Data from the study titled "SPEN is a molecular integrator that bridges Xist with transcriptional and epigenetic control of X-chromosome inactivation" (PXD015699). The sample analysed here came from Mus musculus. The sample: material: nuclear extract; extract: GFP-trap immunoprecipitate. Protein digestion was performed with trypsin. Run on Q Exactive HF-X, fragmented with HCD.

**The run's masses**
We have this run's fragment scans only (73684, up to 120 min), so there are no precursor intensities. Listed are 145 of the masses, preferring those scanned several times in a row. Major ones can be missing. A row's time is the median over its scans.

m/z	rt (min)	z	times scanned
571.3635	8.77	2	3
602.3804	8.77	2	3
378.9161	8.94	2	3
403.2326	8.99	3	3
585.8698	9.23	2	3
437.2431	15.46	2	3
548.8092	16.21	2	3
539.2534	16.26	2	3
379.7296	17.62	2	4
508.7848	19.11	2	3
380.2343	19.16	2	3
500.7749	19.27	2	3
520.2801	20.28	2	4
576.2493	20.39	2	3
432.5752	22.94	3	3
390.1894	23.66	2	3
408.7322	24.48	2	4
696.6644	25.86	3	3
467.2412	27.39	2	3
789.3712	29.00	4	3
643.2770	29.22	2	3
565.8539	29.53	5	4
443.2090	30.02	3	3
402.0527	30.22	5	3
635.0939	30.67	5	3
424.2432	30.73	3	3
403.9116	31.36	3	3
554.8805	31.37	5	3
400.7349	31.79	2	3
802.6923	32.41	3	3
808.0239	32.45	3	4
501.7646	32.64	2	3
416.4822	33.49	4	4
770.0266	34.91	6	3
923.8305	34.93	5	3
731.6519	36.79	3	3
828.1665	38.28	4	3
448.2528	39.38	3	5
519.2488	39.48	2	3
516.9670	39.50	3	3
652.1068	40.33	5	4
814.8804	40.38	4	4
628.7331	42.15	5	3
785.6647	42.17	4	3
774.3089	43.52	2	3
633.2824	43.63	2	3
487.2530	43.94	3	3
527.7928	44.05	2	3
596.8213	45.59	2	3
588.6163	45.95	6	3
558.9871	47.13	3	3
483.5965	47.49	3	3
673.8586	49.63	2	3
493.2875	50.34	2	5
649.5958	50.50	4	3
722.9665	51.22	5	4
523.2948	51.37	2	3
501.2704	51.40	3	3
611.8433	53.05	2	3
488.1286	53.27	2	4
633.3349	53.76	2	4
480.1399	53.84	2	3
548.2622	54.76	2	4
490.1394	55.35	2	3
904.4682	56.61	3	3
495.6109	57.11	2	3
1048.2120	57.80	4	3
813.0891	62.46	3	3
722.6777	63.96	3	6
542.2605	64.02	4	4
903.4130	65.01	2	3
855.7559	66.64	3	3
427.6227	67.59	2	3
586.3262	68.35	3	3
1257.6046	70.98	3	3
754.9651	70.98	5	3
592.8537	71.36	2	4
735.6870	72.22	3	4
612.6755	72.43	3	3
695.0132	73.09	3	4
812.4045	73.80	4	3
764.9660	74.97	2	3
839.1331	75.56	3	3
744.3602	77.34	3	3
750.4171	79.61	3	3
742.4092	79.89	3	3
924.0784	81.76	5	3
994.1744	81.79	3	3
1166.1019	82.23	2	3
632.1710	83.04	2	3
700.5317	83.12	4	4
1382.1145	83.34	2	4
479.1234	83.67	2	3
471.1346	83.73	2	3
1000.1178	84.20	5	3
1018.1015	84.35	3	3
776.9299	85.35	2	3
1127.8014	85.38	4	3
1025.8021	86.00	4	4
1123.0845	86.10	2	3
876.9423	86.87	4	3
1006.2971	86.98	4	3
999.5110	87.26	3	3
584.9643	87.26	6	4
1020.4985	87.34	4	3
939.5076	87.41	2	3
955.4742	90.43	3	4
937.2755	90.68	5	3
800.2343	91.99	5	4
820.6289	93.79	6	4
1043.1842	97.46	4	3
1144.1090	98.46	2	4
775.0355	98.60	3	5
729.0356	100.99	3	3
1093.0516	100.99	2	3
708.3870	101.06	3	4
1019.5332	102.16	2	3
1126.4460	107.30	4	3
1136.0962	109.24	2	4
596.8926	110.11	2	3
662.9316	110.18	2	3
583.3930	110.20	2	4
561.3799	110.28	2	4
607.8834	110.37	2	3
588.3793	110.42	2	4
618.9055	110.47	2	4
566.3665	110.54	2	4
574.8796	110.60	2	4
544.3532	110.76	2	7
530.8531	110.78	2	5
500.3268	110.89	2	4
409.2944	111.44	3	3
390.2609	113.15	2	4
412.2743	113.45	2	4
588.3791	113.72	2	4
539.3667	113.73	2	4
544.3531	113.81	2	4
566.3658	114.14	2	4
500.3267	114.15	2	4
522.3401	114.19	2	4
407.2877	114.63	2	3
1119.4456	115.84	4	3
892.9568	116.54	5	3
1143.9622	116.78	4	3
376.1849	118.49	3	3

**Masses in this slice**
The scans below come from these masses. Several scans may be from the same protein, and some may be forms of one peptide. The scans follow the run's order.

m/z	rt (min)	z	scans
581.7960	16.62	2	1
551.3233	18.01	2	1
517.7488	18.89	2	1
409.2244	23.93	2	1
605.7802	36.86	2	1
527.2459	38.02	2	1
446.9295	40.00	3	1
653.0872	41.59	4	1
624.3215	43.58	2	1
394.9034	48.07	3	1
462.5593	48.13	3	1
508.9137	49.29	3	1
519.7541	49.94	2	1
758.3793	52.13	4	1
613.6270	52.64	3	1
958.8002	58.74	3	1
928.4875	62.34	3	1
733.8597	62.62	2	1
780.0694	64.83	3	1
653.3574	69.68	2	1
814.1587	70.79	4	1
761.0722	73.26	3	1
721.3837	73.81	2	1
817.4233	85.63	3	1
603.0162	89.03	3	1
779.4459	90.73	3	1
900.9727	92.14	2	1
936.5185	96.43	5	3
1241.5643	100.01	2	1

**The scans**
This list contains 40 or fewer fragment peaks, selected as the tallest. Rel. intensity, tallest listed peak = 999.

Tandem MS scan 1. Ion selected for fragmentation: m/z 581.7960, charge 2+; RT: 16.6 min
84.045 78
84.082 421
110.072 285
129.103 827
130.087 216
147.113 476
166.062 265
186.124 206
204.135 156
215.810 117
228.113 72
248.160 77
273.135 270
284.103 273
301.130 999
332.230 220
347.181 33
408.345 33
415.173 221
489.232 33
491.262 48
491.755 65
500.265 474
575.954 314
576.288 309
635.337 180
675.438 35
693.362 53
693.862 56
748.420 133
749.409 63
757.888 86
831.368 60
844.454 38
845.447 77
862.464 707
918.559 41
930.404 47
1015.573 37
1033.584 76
Possible identities:
1) YHNLSTDGKK, probability 0.99
What each peak is: y1 +K 147.11 | y3 +GK 332.23 | y6 +STD 635.34 | y7 +L 748.42 | y8 +N 862.46 | y9^2 +H 500.27 | b2 +YH 301.13 | b3 +N 415.17 | b7 831.37 | y1-H2O 129.10 | y1-NH3 130.09 | y8-H2O 844.45 | y9-H2O^2 491.26 | y9-NH3^2 491.76 | a2 273.14 | int. GK 186.12 | imm K-NH3 84.08 | imm H 110.07

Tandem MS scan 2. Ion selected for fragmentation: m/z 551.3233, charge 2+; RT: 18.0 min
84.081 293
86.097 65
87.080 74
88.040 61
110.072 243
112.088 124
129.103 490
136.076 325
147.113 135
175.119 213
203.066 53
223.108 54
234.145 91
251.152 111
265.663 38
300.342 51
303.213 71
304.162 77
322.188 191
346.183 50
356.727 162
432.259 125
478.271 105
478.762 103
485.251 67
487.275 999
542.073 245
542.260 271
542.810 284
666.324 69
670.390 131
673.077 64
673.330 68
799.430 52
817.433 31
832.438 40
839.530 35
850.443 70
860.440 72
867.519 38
Possible identities:
1) RLATVEERK, probability 0.95
What each peak is: y1 +K 147.11 | y2 +R 303.21 | y3 +E 432.26 | y7 832.44 | b6 670.39 | b7 +E 799.43 | b8^2 +R 478.27 | y1-H2O 129.10 | parent-NH3^2 542.81 | imm K-NH3 84.08 | imm L/I 86.10 | imm R-NH3 112.09

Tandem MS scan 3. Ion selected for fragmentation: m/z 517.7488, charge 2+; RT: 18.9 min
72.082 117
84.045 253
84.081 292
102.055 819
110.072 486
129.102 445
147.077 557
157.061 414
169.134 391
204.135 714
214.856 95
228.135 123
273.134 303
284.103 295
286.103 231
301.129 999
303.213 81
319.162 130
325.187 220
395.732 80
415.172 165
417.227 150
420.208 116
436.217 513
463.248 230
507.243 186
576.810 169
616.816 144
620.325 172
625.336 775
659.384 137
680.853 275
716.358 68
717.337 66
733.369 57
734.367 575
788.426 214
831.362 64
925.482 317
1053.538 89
Relative to scan 1, this peptide measures about 128.09 Da lighter. Recurring here: that scan's b2, b3 and b7. Shifted by that mass, divided by the ion's charge: scan 1's y3 to 204.14 (y2 here), y6 to 507.24 (y5 here), y7 to 620.33 (y6 here), y8 to 734.37 (y7 here), y9^2 to 436.22 (y8^2 here).
Possible identities:
1) YHNLSTDGK, probability 0.99
What each peak is: y2 +GK 204.14 | y3 +D 319.16 | y4 +T 420.21 | y5 +S 507.24 | y6 +L 620.33 | y7 +N 734.37 | y8^2 +H 436.22 | b2 +YH 301.13 | b3 +N 415.17 | b7 831.36 | y1-H2O 129.10 | y7-H2O 716.36 | y7-NH3 717.34 | a2 273.13 | imm K-NH3 84.08 | imm H 110.07

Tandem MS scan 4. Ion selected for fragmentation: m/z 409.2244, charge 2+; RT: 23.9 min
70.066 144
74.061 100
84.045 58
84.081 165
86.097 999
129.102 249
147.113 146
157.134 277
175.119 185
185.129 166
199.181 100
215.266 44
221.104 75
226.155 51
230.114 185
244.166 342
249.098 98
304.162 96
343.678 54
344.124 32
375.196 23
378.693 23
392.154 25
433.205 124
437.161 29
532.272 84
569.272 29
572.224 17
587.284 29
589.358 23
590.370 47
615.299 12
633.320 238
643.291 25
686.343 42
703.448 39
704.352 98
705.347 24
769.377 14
Possible identities:
1) LATVEER, probability 0.99
What each peak is: y1 +R 175.12 | y2 +E 304.16 | y3 +E 433.21 | y4 +V 532.27 | y5 +T 633.32 | y6 +A 704.35 | b2 +LA 185.13 | y6-H2O 686.34 | y6-H2O^2 343.68 | a2 157.13 | imm T 74.06 | imm E-H2O 84.05 | imm L/I 86.10

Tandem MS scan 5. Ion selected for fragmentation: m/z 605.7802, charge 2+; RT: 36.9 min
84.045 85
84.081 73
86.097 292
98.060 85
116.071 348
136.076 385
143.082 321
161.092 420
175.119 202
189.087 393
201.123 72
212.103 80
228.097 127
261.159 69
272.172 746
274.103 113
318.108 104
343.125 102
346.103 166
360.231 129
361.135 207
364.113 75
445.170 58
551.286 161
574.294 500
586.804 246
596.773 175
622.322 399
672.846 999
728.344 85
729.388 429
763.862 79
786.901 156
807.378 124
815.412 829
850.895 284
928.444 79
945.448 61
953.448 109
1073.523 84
Possible identities:
1) QECYIPNTSR, probability 0.90
What each peak is: y1 +R 175.12 | y5 574.29 | y8 +CYI 953.45 | parent-H2O^2 596.77 | imm E-H2O 84.05 | imm L/I 86.10 | imm Y 136.08

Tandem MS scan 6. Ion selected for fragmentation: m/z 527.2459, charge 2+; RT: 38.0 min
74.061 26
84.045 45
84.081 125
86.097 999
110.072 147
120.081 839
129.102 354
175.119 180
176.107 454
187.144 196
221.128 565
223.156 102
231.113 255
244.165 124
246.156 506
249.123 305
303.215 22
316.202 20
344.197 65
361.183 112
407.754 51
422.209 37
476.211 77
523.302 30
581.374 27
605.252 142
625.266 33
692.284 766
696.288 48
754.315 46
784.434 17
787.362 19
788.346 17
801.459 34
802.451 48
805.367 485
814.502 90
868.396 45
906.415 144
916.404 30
Possible identities:
1) FTSDLEEGR, probability 0.95
What each peak is: y1 +R 175.12 | y3 +EG 361.18 | y7 805.37 | y8 +T 906.42 | b2 +FT 249.12 | y7-H2O 787.36 | y7-NH3 788.35 | b2-H2O 231.11 | a2 221.13 | imm T 74.06 | imm E-H2O 84.05 | imm L/I 86.10 | imm F 120.08

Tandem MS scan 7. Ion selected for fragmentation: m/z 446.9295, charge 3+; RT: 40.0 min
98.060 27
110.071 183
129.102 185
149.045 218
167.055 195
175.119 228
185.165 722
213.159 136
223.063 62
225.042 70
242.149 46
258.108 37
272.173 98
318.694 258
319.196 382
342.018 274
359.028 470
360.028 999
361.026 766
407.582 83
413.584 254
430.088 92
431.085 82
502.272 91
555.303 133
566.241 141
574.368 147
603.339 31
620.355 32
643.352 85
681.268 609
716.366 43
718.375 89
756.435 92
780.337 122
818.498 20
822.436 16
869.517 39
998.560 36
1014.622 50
Possible identities:
1) VLQEILEKNPR, probability 0.99
What each peak is: y1 +R 175.12 | y2 +P 272.17 | y5 +EKN 643.35 | y6 +L 756.44 | y7 +I 869.52 | y8 +E 998.56 | y10^2 +LQ 620.36 | b2 +VL 213.16 | y9-NH3^2 555.30 | a2 185.17

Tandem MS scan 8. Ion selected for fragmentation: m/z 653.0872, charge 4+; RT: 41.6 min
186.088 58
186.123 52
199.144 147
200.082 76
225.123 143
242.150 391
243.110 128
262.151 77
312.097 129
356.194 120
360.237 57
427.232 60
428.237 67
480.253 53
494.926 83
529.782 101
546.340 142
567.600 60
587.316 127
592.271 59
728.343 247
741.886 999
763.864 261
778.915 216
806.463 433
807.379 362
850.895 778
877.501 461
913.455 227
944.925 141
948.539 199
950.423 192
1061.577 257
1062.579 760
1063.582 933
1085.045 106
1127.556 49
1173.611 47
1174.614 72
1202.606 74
Possible identities:
1) VVNQGTGKDLDPNNVVIEQEERR, probability 0.90
What each peak is: y7^2 480.25 | y8^2 +V 529.78 | y12^2 741.89 | y12^3 494.93 | y15^2 +DLD 913.46 | y19^2 1085.05 | b2 +VV 199.14

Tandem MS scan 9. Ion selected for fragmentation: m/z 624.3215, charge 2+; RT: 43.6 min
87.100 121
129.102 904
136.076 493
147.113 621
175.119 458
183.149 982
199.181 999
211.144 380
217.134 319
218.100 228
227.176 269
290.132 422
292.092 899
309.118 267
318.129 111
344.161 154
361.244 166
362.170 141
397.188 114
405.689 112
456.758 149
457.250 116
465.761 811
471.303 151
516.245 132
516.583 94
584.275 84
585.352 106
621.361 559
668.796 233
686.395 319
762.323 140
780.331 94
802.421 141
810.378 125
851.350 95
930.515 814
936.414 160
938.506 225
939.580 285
Possible identities:
1) WMPFTNPARK, probability 0.99
What each peak is: y1 +K 147.11 | y4 +PAR 471.30 | y5 +N 585.35 | y6 +T 686.40 | y8 +PF 930.52 | y8^2 465.76 | b2 +WM 318.13 | y1-H2O 129.10 | y8-H2O^2 456.76 | y8-NH3^2 457.25 | a2 290.13

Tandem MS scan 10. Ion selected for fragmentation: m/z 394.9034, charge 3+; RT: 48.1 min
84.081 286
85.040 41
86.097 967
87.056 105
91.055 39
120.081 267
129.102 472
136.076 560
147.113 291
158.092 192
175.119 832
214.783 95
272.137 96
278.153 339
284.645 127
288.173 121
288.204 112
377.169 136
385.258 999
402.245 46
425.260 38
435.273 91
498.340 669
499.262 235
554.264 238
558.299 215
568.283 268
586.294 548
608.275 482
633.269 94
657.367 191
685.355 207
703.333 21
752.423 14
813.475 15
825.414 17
Possible identities:
1) RDLNSVLPLR, probability 0.99
What each peak is: y1 +R 175.12 | y2 +L 288.20 | y3 +P 385.26 | y4 +L 498.34 | b2 +RD 272.14 | b4 +LN 499.26 | b5 +S 586.29 | b6 +V 685.36 | y1-NH3 158.09 | b5-H2O 568.28 | b5-H2O^2 284.65 | a5 558.30 | a6 657.37 | imm L/I 86.10 | imm N 87.06

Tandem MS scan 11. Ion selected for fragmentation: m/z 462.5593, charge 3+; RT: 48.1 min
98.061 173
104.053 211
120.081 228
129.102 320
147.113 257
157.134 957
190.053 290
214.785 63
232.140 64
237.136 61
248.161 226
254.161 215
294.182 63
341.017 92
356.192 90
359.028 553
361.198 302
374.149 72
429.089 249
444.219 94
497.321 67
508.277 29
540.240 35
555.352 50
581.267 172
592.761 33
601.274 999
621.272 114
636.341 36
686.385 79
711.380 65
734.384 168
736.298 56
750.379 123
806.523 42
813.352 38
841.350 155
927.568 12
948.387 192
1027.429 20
Possible identities:
1) AIPRPDDMEWR, probability 0.99
What each peak is: y2 +WR 361.20 | y7 948.39 | y9^2 +PR 601.27 | y9-NH3^2 592.76 | a2 157.13 | int. PR 254.16 | int. PRPDD 581.27 | imm M 104.05

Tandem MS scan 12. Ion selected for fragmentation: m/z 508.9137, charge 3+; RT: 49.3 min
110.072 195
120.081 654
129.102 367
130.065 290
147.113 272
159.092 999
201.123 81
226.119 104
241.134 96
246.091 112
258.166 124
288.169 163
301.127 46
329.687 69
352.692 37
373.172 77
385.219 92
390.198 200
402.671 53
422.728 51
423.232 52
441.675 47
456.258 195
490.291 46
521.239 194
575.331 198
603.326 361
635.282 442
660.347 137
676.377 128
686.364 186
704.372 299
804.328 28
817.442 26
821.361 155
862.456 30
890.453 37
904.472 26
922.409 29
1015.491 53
Possible identities:
1) LRDAFTWNMNEK, probability 0.99
What each peak is: y1 +K 147.11 | y3 +NE 390.20 | y4 +M 521.24 | y5 +N 635.28 | y6 +W 821.36 | y7 +T 922.41 | b3 +LRD 385.22 | b4 +A 456.26 | b5 +F 603.33 | b6 +T 704.37 | b6^2 352.69 | b7 +W 890.45 | y1-H2O 129.10 | y3-NH3 373.17 | y6-NH3 804.33 | y6-NH3^2 402.67 | b6-H2O 686.36 | a5 575.33 | a6 676.38 | a7 862.46 | int. NM 246.09 | int. WN 301.13 | imm F 120.08 | imm W 159.09

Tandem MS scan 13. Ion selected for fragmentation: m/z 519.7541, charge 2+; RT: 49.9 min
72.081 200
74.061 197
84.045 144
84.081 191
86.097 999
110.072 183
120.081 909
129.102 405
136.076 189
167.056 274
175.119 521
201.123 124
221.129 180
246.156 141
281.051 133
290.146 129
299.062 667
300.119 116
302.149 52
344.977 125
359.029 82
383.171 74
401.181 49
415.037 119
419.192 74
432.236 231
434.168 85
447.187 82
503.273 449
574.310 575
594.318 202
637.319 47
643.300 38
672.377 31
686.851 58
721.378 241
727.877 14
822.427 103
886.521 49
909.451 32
Possible identities:
1) ESTFAAWAR, probability 0.99
What each peak is: y1 +R 175.12 | y2 +A 246.16 | y3 +W 432.24 | y4 +A 503.27 | y5 +A 574.31 | y6 +F 721.38 | y7 +T 822.43 | y8 +S 909.45 | b3-H2O 300.12 | b4-H2O 447.19 | imm T 74.06 | imm E-H2O 84.05 | imm F 120.08

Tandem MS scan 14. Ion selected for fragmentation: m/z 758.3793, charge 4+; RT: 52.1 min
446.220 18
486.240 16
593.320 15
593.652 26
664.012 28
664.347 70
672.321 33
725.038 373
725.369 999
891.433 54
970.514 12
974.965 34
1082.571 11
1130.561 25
Possible identities:
1) RNSQWVPTLPNSSHHLDAVPCSTTINR, probability 0.60
What each peak is: y8 891.43 | y8^2 446.22 | y18^2 974.97 | y21^2 +PTL 1130.56 | b4 486.24 | b5 +W 672.32 | b9 1082.57 | b13-H2O^2 725.37

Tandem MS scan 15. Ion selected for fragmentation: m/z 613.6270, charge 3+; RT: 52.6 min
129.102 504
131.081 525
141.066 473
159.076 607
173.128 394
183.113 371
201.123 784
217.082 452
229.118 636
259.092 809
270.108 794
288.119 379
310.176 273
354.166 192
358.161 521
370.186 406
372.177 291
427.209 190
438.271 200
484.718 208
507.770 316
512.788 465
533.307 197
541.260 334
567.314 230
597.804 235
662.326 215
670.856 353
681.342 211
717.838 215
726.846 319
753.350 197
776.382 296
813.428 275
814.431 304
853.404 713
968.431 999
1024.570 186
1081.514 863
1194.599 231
Possible identities:
1) ASEVEEILDGNDEKYK, probability 0.99
What each peak is: y2 +YK 310.18 | y3 +K 438.27 | y4 +E 567.31 | y7 +GND 853.40 | y7^2 427.21 | y8 +D 968.43 | y8^2 484.72 | y9 +L 1081.51 | y9^2 541.26 | y10 +I 1194.60 | y10^2 597.80 | y11^2 +E 662.33 | y12^2 +E 726.85 | y13^2 +V 776.38 | b2 +AS 159.08 | b3 +E 288.12 | y1-H2O 129.10 | y12-H2O^2 717.84 | b2-H2O 141.07 | b3-H2O 270.11 | a2 131.08 | int. EV-CO 201.12 | int. SE 217.08 | int. EV 229.12 | int. EE 259.09 | int. EEI-H2O 354.17 | int. EVE 358.16 | int. EEI 372.18

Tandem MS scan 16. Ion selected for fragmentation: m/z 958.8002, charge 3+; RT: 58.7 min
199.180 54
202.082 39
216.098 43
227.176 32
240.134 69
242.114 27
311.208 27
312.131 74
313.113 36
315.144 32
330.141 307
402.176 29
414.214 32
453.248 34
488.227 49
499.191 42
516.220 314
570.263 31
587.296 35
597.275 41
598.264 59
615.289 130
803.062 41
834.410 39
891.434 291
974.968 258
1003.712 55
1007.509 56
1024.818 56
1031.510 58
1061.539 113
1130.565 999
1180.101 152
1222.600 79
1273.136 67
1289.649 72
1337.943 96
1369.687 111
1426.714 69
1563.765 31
Possible identities:
1) NSQWVPTLPNSSHHLDAVPCSTTINR, probability 0.90
What each peak is: y8 891.43 | y10 +AV 1061.54 | y12 +LD 1289.65 | y13 +H 1426.71 | y14 +H 1563.77 | y18^2 974.97 | y19^2 +L 1031.51 | y21^2 +PT 1130.57 | y22^2 +V 1180.10 | y23^2 +W 1273.14 | b2 +NS 202.08 | b3 +Q 330.14 | b4 +W 516.22 | b5 +V 615.29 | b3-H2O 312.13 | b3-NH3 313.11 | b4-NH3 499.19 | b5-H2O 597.28 | b5-NH3 598.26 | a4 488.23 | a5 587.30 | int. SQ 216.10 | int. QW 315.14 | int. SQW 402.18 | int. QWV 414.21

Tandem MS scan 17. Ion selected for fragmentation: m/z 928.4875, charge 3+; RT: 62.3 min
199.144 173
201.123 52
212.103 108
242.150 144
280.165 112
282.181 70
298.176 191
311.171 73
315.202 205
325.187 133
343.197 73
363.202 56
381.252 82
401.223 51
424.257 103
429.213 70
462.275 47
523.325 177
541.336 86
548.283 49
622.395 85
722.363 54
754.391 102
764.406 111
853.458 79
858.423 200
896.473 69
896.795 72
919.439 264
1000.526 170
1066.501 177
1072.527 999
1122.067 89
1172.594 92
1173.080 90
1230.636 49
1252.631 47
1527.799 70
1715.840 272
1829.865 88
Possible identities:
1) VVIQTVPTVMPASTENGDRITMQPAK, probability 0.90
What each peak is: y3 +PAK 315.20 | y11 1230.64 | y16 1715.84 | y16^2 858.42 | y20^2 1072.53 | y21^2 +V 1122.07 | y22^2 +T 1172.59 | b2 +VV 199.14 | b5 +IQT 541.34 | y2-NH3 201.12 | y3-NH3 298.18 | y17-NH3 1829.87 | b5-H2O 523.33 | b6-H2O 622.40 | int. IQ 242.15 | int. IQT-H2O 325.19 | int. IQT 343.20

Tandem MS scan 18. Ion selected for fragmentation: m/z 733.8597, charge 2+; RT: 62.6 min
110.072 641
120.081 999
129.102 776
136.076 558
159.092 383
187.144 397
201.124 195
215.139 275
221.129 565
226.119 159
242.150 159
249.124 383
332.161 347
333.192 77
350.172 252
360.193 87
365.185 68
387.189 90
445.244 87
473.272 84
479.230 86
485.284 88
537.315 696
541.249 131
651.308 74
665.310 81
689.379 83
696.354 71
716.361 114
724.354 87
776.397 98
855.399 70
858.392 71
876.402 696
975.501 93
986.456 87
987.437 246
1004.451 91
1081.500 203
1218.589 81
Possible identities:
1) TFTIQPNWNSMK, probability 0.99
What each peak is: y3 +SMK 365.19 | y4 +N 479.23 | y5 +W 665.31 | y7 +PN 876.40 | y8 +Q 1004.45 | y10 +TI 1218.59 | b2 +TF 249.12 | b3 +T 350.17 | y1-H2O 129.10 | y7-H2O 858.39 | y8-H2O 986.46 | y8-NH3 987.44 | b3-H2O 332.16 | b4-H2O 445.24 | a2 221.13 | int. TI-CO 187.14 | int. TI 215.14 | int. QP 226.12 | int. IQ 242.15 | imm F 120.08 | imm W 159.09

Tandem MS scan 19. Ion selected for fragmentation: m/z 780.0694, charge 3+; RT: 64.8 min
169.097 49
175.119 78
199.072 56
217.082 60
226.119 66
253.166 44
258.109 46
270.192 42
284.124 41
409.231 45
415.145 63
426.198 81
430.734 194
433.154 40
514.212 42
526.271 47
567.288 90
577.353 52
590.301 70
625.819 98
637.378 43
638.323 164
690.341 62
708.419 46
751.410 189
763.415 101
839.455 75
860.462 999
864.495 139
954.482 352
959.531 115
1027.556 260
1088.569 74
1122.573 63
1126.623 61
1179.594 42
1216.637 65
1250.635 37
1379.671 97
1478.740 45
Possible identities:
1) LRPAAQAMDPAGAEVPGEAFLAR, probability 0.99
What each peak is: y1 +R 175.12 | y7 763.42 | y8 +P 860.46 | y8^2 430.73 | y9 +V 959.53 | y10 +E 1088.57 | y12 +GA 1216.64 | b2 +LR 270.19 | b6 637.38 | b7 +A 708.42 | b8 +M 839.46 | b9 +D 954.48 | b10^2 +P 526.27 | b11 +A 1122.57 | b12 +G 1179.59 | b12^2 590.30 | b13 +A 1250.64 | b13^2 625.82 | b14 +E 1379.67 | b14^2 690.34 | b15 +V 1478.74 | b2-NH3 253.17 | int. PA 169.10 | int. PAG 226.12 | int. GAE 258.11 | int. DPA 284.12 | int. PAGAE 426.20

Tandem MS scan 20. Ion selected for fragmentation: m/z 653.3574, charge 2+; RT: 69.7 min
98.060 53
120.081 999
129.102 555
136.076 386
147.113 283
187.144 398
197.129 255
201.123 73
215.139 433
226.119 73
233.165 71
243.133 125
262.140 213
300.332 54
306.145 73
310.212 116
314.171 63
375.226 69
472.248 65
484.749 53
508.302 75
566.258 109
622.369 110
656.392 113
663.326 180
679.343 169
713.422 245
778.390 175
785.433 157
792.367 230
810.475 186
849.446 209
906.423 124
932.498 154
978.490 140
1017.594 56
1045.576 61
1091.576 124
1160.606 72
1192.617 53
Possible identities:
1) ITLEAVLNTTCK, probability 0.99
What each peak is: y1 +K 147.11 | y5 566.26 | y6 +L 679.34 | y8 +AV 849.45 | y9 +E 978.49 | y10 +L 1091.58 | y11 +T 1192.62 | b2 +IT 215.14 | y1-H2O 129.10 | b2-H2O 197.13 | b3-H2O 310.21 | a2 187.14 | int. LEA 314.17

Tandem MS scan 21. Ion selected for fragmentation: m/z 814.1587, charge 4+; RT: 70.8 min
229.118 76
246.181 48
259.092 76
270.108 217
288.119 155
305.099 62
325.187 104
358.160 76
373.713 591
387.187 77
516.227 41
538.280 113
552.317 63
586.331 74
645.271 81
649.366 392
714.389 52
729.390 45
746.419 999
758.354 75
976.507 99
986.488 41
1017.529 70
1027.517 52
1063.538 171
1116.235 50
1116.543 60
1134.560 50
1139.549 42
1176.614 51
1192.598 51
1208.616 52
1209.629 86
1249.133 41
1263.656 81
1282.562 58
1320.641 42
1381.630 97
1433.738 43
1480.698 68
Possible identities:
1) ASEVEEILDGNDEKYKAVSISTEPPTYLR, probability 0.99
What each peak is: y4 552.32 | y5 +P 649.37 | y5^2 325.19 | y6 +P 746.42 | y6^2 373.71 | y8 +TE 976.51 | y9 +S 1063.54 | y10 +I 1176.61 | y11 +S 1263.66 | y13 +AV 1433.74 | y20^2 1134.56 | b3 +ASE 288.12 | b4 +V 387.19 | b5 +E 516.23 | b6 +E 645.27 | b7 +I 758.35 | b21^2 1139.55 | y6-NH3 729.39 | b3-H2O 270.11 | int. EV 229.12 | int. EE 259.09 | int. EVE 358.16

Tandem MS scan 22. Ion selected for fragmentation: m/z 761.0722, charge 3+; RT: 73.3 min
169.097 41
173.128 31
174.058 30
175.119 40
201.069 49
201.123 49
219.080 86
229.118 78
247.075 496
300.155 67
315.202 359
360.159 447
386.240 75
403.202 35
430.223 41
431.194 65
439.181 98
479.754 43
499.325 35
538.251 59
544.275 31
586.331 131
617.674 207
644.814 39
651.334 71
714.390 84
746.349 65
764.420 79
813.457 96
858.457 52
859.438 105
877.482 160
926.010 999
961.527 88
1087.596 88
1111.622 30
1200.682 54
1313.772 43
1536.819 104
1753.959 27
Possible identities:
1) MDLAPPEDVLLTKETELAPAK, probability 0.99
What each peak is: y3 +PAK 315.20 | y4 +A 386.24 | y5 +L 499.33 | y8 +ETE 858.46 | y10 +TK 1087.60 | y11 +L 1200.68 | y12 +L 1313.77 | y16 1753.96 | y16^2 877.48 | y17^2 +P 926.01 | y18^2 +A 961.53 | b2 +MD 247.08 | b3 +L 360.16 | b4 +A 431.19 | y2-NH3 201.12 | a2 219.08 | a4 403.20 | int. AP 169.10 | int. DL 229.12 | int. DLA 300.16 | int. PPED 439.18 | int. PPEDV 538.25 | int. PPEDVL 651.33

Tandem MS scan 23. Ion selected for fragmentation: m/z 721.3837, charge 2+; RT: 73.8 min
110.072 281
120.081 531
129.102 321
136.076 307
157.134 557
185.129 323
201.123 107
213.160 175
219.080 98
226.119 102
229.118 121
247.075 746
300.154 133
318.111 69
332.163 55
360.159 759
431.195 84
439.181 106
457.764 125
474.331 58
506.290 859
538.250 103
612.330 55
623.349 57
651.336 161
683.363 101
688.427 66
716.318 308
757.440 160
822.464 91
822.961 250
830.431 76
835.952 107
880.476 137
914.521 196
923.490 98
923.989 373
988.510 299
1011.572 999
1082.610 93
Relative to scan 22, the neutral mass is about 839.44 Da lighter. Recurring here: scan 22's b2, b3 and b4. Shifted by that mass, divided by the ion's charge: scan 22's y12 to 474.33 (y4 here), y16 to 914.52 (y8 here), y16^2 to 457.76 (y8^2 here), y17^2 to 506.29 (y9^2 here).
Possible identities:
1) MDLAPPEDVLLTK, probability 0.99
What each peak is: y4 474.33 | y6 +DV 688.43 | y8 +PE 914.52 | y8^2 457.76 | y9 +P 1011.57 | y9^2 506.29 | y10 +A 1082.61 | b2 +MD 247.08 | b3 +L 360.16 | b4 +A 431.20 | y1-H2O 129.10 | a2 219.08 | a3 332.16 | int. LA-CO 157.13 | int. LA 185.13 | int. DL-CO 201.12 | int. VL 213.16 | int. DL 229.12 | int. DLA 300.15 | int. PPED 439.18 | int. PPEDV 538.25 | int. PPEDVL 651.34

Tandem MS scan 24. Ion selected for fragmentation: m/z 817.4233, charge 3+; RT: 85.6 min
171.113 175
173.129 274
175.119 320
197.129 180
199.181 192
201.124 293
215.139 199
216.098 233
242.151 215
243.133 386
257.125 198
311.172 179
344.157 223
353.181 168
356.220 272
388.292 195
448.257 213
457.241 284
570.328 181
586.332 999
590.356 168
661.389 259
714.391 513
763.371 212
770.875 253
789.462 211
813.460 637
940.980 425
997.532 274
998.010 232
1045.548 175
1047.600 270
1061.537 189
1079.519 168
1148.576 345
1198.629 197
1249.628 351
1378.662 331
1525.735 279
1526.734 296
Possible identities:
1) LSQQILELFETCQQQASDLKK, probability 0.99
What each peak is: y3 +LKK 388.29 | y5 +SD 590.36 | y6 +A 661.39 | y9 +QQQ 1045.55 | y10 +C 1148.58 | y11 +T 1249.63 | y12 +E 1378.66 | y13 +F 1525.74 | y13^2 763.37 | y16^2 +LEL 940.98 | y17^2 +I 997.53 | y18^2 +Q 1061.54 | b2 +LS 201.12 | b4 +QQ 457.24 | b5 +I 570.33 | b3-H2O 311.17 | a2 173.13 | int. SQQ 344.16 | int. ILE 356.22 | y13+i 1526.73

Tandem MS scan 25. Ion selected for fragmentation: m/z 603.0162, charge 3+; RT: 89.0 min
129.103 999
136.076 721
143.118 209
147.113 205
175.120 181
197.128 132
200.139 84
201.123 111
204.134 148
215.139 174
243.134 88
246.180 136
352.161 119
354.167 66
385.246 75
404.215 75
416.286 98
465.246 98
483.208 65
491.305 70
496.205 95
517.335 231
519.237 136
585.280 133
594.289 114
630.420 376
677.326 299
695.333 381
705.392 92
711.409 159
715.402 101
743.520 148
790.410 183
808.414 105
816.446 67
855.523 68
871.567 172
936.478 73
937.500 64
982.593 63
Possible identities:
1) VDHLETIQQLLTAVVK, probability 0.99
What each peak is: y1 +K 147.11 | y2 +V 246.18 | y4 +AV 416.29 | y5 +T 517.34 | y6 +L 630.42 | y8 +QL 871.57 | b3 +VDH 352.16 | b4 +L 465.25 | b5 +E 594.29 | b6 +T 695.33 | b7 +I 808.41 | b8 +Q 936.48 | y1-H2O 129.10 | y9-NH3 982.59 | y9-H2O^2 491.31 | b6-H2O 677.33 | b7-H2O 790.41 | int. LTAV 385.25

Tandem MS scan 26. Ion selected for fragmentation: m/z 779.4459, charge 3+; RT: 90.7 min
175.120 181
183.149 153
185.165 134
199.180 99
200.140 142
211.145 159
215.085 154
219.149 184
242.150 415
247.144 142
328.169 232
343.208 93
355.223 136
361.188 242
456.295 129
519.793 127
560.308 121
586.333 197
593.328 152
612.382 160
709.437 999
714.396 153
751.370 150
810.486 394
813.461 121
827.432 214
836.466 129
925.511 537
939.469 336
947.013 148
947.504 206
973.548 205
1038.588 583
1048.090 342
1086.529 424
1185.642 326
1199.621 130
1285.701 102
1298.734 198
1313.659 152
Possible identities:
1) IQVCERPLVFLLDTPGVLAPR, probability 0.99
What each peak is: y1 +R 175.12 | y3 +AP 343.21 | y4 +L 456.30 | y6 +GV 612.38 | y7 +P 709.44 | y7^2 355.22 | y8 +T 810.49 | y9 +D 925.51 | y19^2 1048.09 | b2 +IQ 242.15 | b9 1038.59 | b9^2 519.79 | b10 +F 1185.64 | b10^2 593.33 | b11 +L 1298.73 | int. PL-CO 183.15 | int. PL 211.15
Probable second peptide in the scan: VFNLFCLYGNIEK (2+), giving b2 247.14 | b3 361.19 | y5 560.31 | y9 1086.53 | y10 1199.62 | y11 1313.66

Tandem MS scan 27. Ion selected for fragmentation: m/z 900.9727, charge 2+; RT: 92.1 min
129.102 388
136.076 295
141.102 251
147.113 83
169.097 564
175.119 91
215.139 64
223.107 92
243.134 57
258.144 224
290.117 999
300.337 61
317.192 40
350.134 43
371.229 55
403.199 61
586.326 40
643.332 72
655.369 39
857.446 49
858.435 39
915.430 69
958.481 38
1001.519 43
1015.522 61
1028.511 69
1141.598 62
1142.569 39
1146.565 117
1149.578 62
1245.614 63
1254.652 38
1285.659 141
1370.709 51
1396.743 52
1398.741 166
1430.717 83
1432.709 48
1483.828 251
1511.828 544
Possible identities:
1) SGLLGQVMLDRDIIPAC, probability 0.99
What each peak is: y3 +PAC 290.12 | y4 +I 403.20 | y9 1015.52 | y10 +M 1146.57 | y13 +GQV 1430.72 | y16^2 +GLL 857.45 | b3 +SGL 258.14 | b4 +L 371.23 | b7 +GQV 655.37 | b12 1285.66 | b12^2 643.33 | b13 +I 1398.74 | b14 +I 1511.83 | a14 1483.83 | int. PA-CO 141.10 | int. PA 169.10

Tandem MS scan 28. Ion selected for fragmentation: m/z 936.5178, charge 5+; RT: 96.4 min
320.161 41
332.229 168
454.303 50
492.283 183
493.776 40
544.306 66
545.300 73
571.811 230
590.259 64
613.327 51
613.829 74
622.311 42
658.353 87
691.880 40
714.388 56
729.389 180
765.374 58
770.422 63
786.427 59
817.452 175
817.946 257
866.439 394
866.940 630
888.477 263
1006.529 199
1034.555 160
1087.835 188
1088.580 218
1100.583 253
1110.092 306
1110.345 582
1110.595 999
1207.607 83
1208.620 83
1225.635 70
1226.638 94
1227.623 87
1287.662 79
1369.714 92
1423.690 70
Possible identities: no confident match

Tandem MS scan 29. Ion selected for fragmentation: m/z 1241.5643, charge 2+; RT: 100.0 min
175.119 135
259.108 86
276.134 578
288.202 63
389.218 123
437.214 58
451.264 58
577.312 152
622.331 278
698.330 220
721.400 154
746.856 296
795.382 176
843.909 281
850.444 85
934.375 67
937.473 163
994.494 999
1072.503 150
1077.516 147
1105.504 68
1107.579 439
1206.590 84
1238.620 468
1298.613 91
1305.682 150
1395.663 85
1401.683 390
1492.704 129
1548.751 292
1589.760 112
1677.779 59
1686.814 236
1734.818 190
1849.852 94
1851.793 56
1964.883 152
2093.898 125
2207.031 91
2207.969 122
Possible identities:
1) FQLEDDGEFYMIGSEVGNYLR, probability 0.99
What each peak is: y1 +R 175.12 | y2 +L 288.20 | y3 +Y 451.26 | y5 +GN 622.33 | y6 +V 721.40 | y7 +E 850.44 | y8 +S 937.47 | y9 +G 994.49 | y10 +I 1107.58 | y11 +M 1238.62 | y12 +Y 1401.68 | y13 +F 1548.75 | y14 +E 1677.78 | y15 +G 1734.82 | y16 +D 1849.85 | y17 +D 1964.88 | y18 +E 2093.90 | b2 +FQ 276.13 | b3 +L 389.22 | b8 934.38 | b2-NH3 259.11

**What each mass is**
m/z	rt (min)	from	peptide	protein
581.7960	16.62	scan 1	YHNLSTDGKK	Dppa2
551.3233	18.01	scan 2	RLATVEERK	Smarcb1
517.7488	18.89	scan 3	YHNLSTDGK	Dppa2
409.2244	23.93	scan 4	LATVEER	Smarcb1
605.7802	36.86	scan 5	QECYIPNTSR	Dppa2
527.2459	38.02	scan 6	FTSDLEEGR	Sipa1l2
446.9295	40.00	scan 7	VLQEILEKNPR	Yeats2
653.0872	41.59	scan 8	VVNQGTGKDLDPNNVVIEQEERR	Zcchc17
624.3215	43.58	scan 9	WMPFTNPARK	Dmap1
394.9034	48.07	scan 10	RDLNSVLPLR	Tent2
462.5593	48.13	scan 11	AIPRPDDMEWR	Tent2
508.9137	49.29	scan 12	LRDAFTWNMNEK	Smarcb1
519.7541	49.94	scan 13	ESTFAAWAR	Dppa2
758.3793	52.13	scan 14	RNSQWVPTLPNSSHHLDAVPCSTTINR (uncertain)	Smarcb1, if the peptide is right
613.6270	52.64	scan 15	ASEVEEILDGNDEKYK	Smarcb1
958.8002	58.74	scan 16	NSQWVPTLPNSSHHLDAVPCSTTINR	Smarcb1
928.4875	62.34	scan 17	VVIQTVPTVMPASTENGDRITMQPAK	Elf2
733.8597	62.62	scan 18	TFTIQPNWNSMK	Kif14
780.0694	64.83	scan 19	LRPAAQAMDPAGAEVPGEAFLAR	Stk35
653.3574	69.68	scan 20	ITLEAVLNTTCK	Zcchc17
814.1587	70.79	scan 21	ASEVEEILDGNDEKYKAVSISTEPPTYLR	Smarcb1
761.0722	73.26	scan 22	MDLAPPEDVLLTKETELAPAK	Map4
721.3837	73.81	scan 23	MDLAPPEDVLLTK	Map4
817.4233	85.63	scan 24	LSQQILELFETCQQQASDLKK	Tent2
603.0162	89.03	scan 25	VDHLETIQQLLTAVVK	Yeats2
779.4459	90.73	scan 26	IQVCERPLVFLLDTPGVLAPR	Mtg1
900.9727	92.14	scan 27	SGLLGQVMLDRDIIPAC	Mtg1
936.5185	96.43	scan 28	unassigned	-
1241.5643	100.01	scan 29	FQLEDDGEFYMIGSEVGNYLR	Smarcb1

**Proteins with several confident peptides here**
- Scans 1, 3, 5 and 13: 4 peptides of Developmental pluripotency-associated protein 2 (Dppa2, Q9CWH0). These scans cover residues 99-108, 123-132 and 174-182 of its 301 residues.
- Scans 2, 4, 12, 15, 16, 21 and 29: 7 peptides of SWI/SNF-related matrix-associated actin-dependent regulator of chromatin subfamily B member 1 (Smarcb1, Q9Z0H3). These scans cover residues 17-37, 53-61, 93-121, 128-153 and 200-211 of its 385 residues. Scan 14 may belong here too.
- Scans 7 and 25: 2 peptides of YEATS domain-containing protein 2 (Yeats2, Q3TUF7). These scans cover residues 1129-1144 and 1189-1199 of its 1407 residues.
- Scans 8 and 20: 2 peptides of Zinc finger CCHC domain-containing protein 17 (Zcchc17, Q9ESX4). These scans cover residues 89-111 and 123-134 of its 241 residues.
- Scans 10, 11 and 24: 3 peptides of Poly(A) RNA polymerase GLD2 (Tent2, Q91YI6). These scans cover residues 156-176, 416-426 and 469-478 of its 484 residues.
- Scans 22 and 23: 2 peptides of Microtubule-associated protein 4 (Map4, P27546). These scans cover residues 357-377 of its 1125 residues.
- Scans 26 and 27: 2 peptides of Mitochondrial ribosome-associated GTPase 1 (Mtg1, Q8R2R6). These scans cover residues 189-209 and 310-326 of its 326 residues.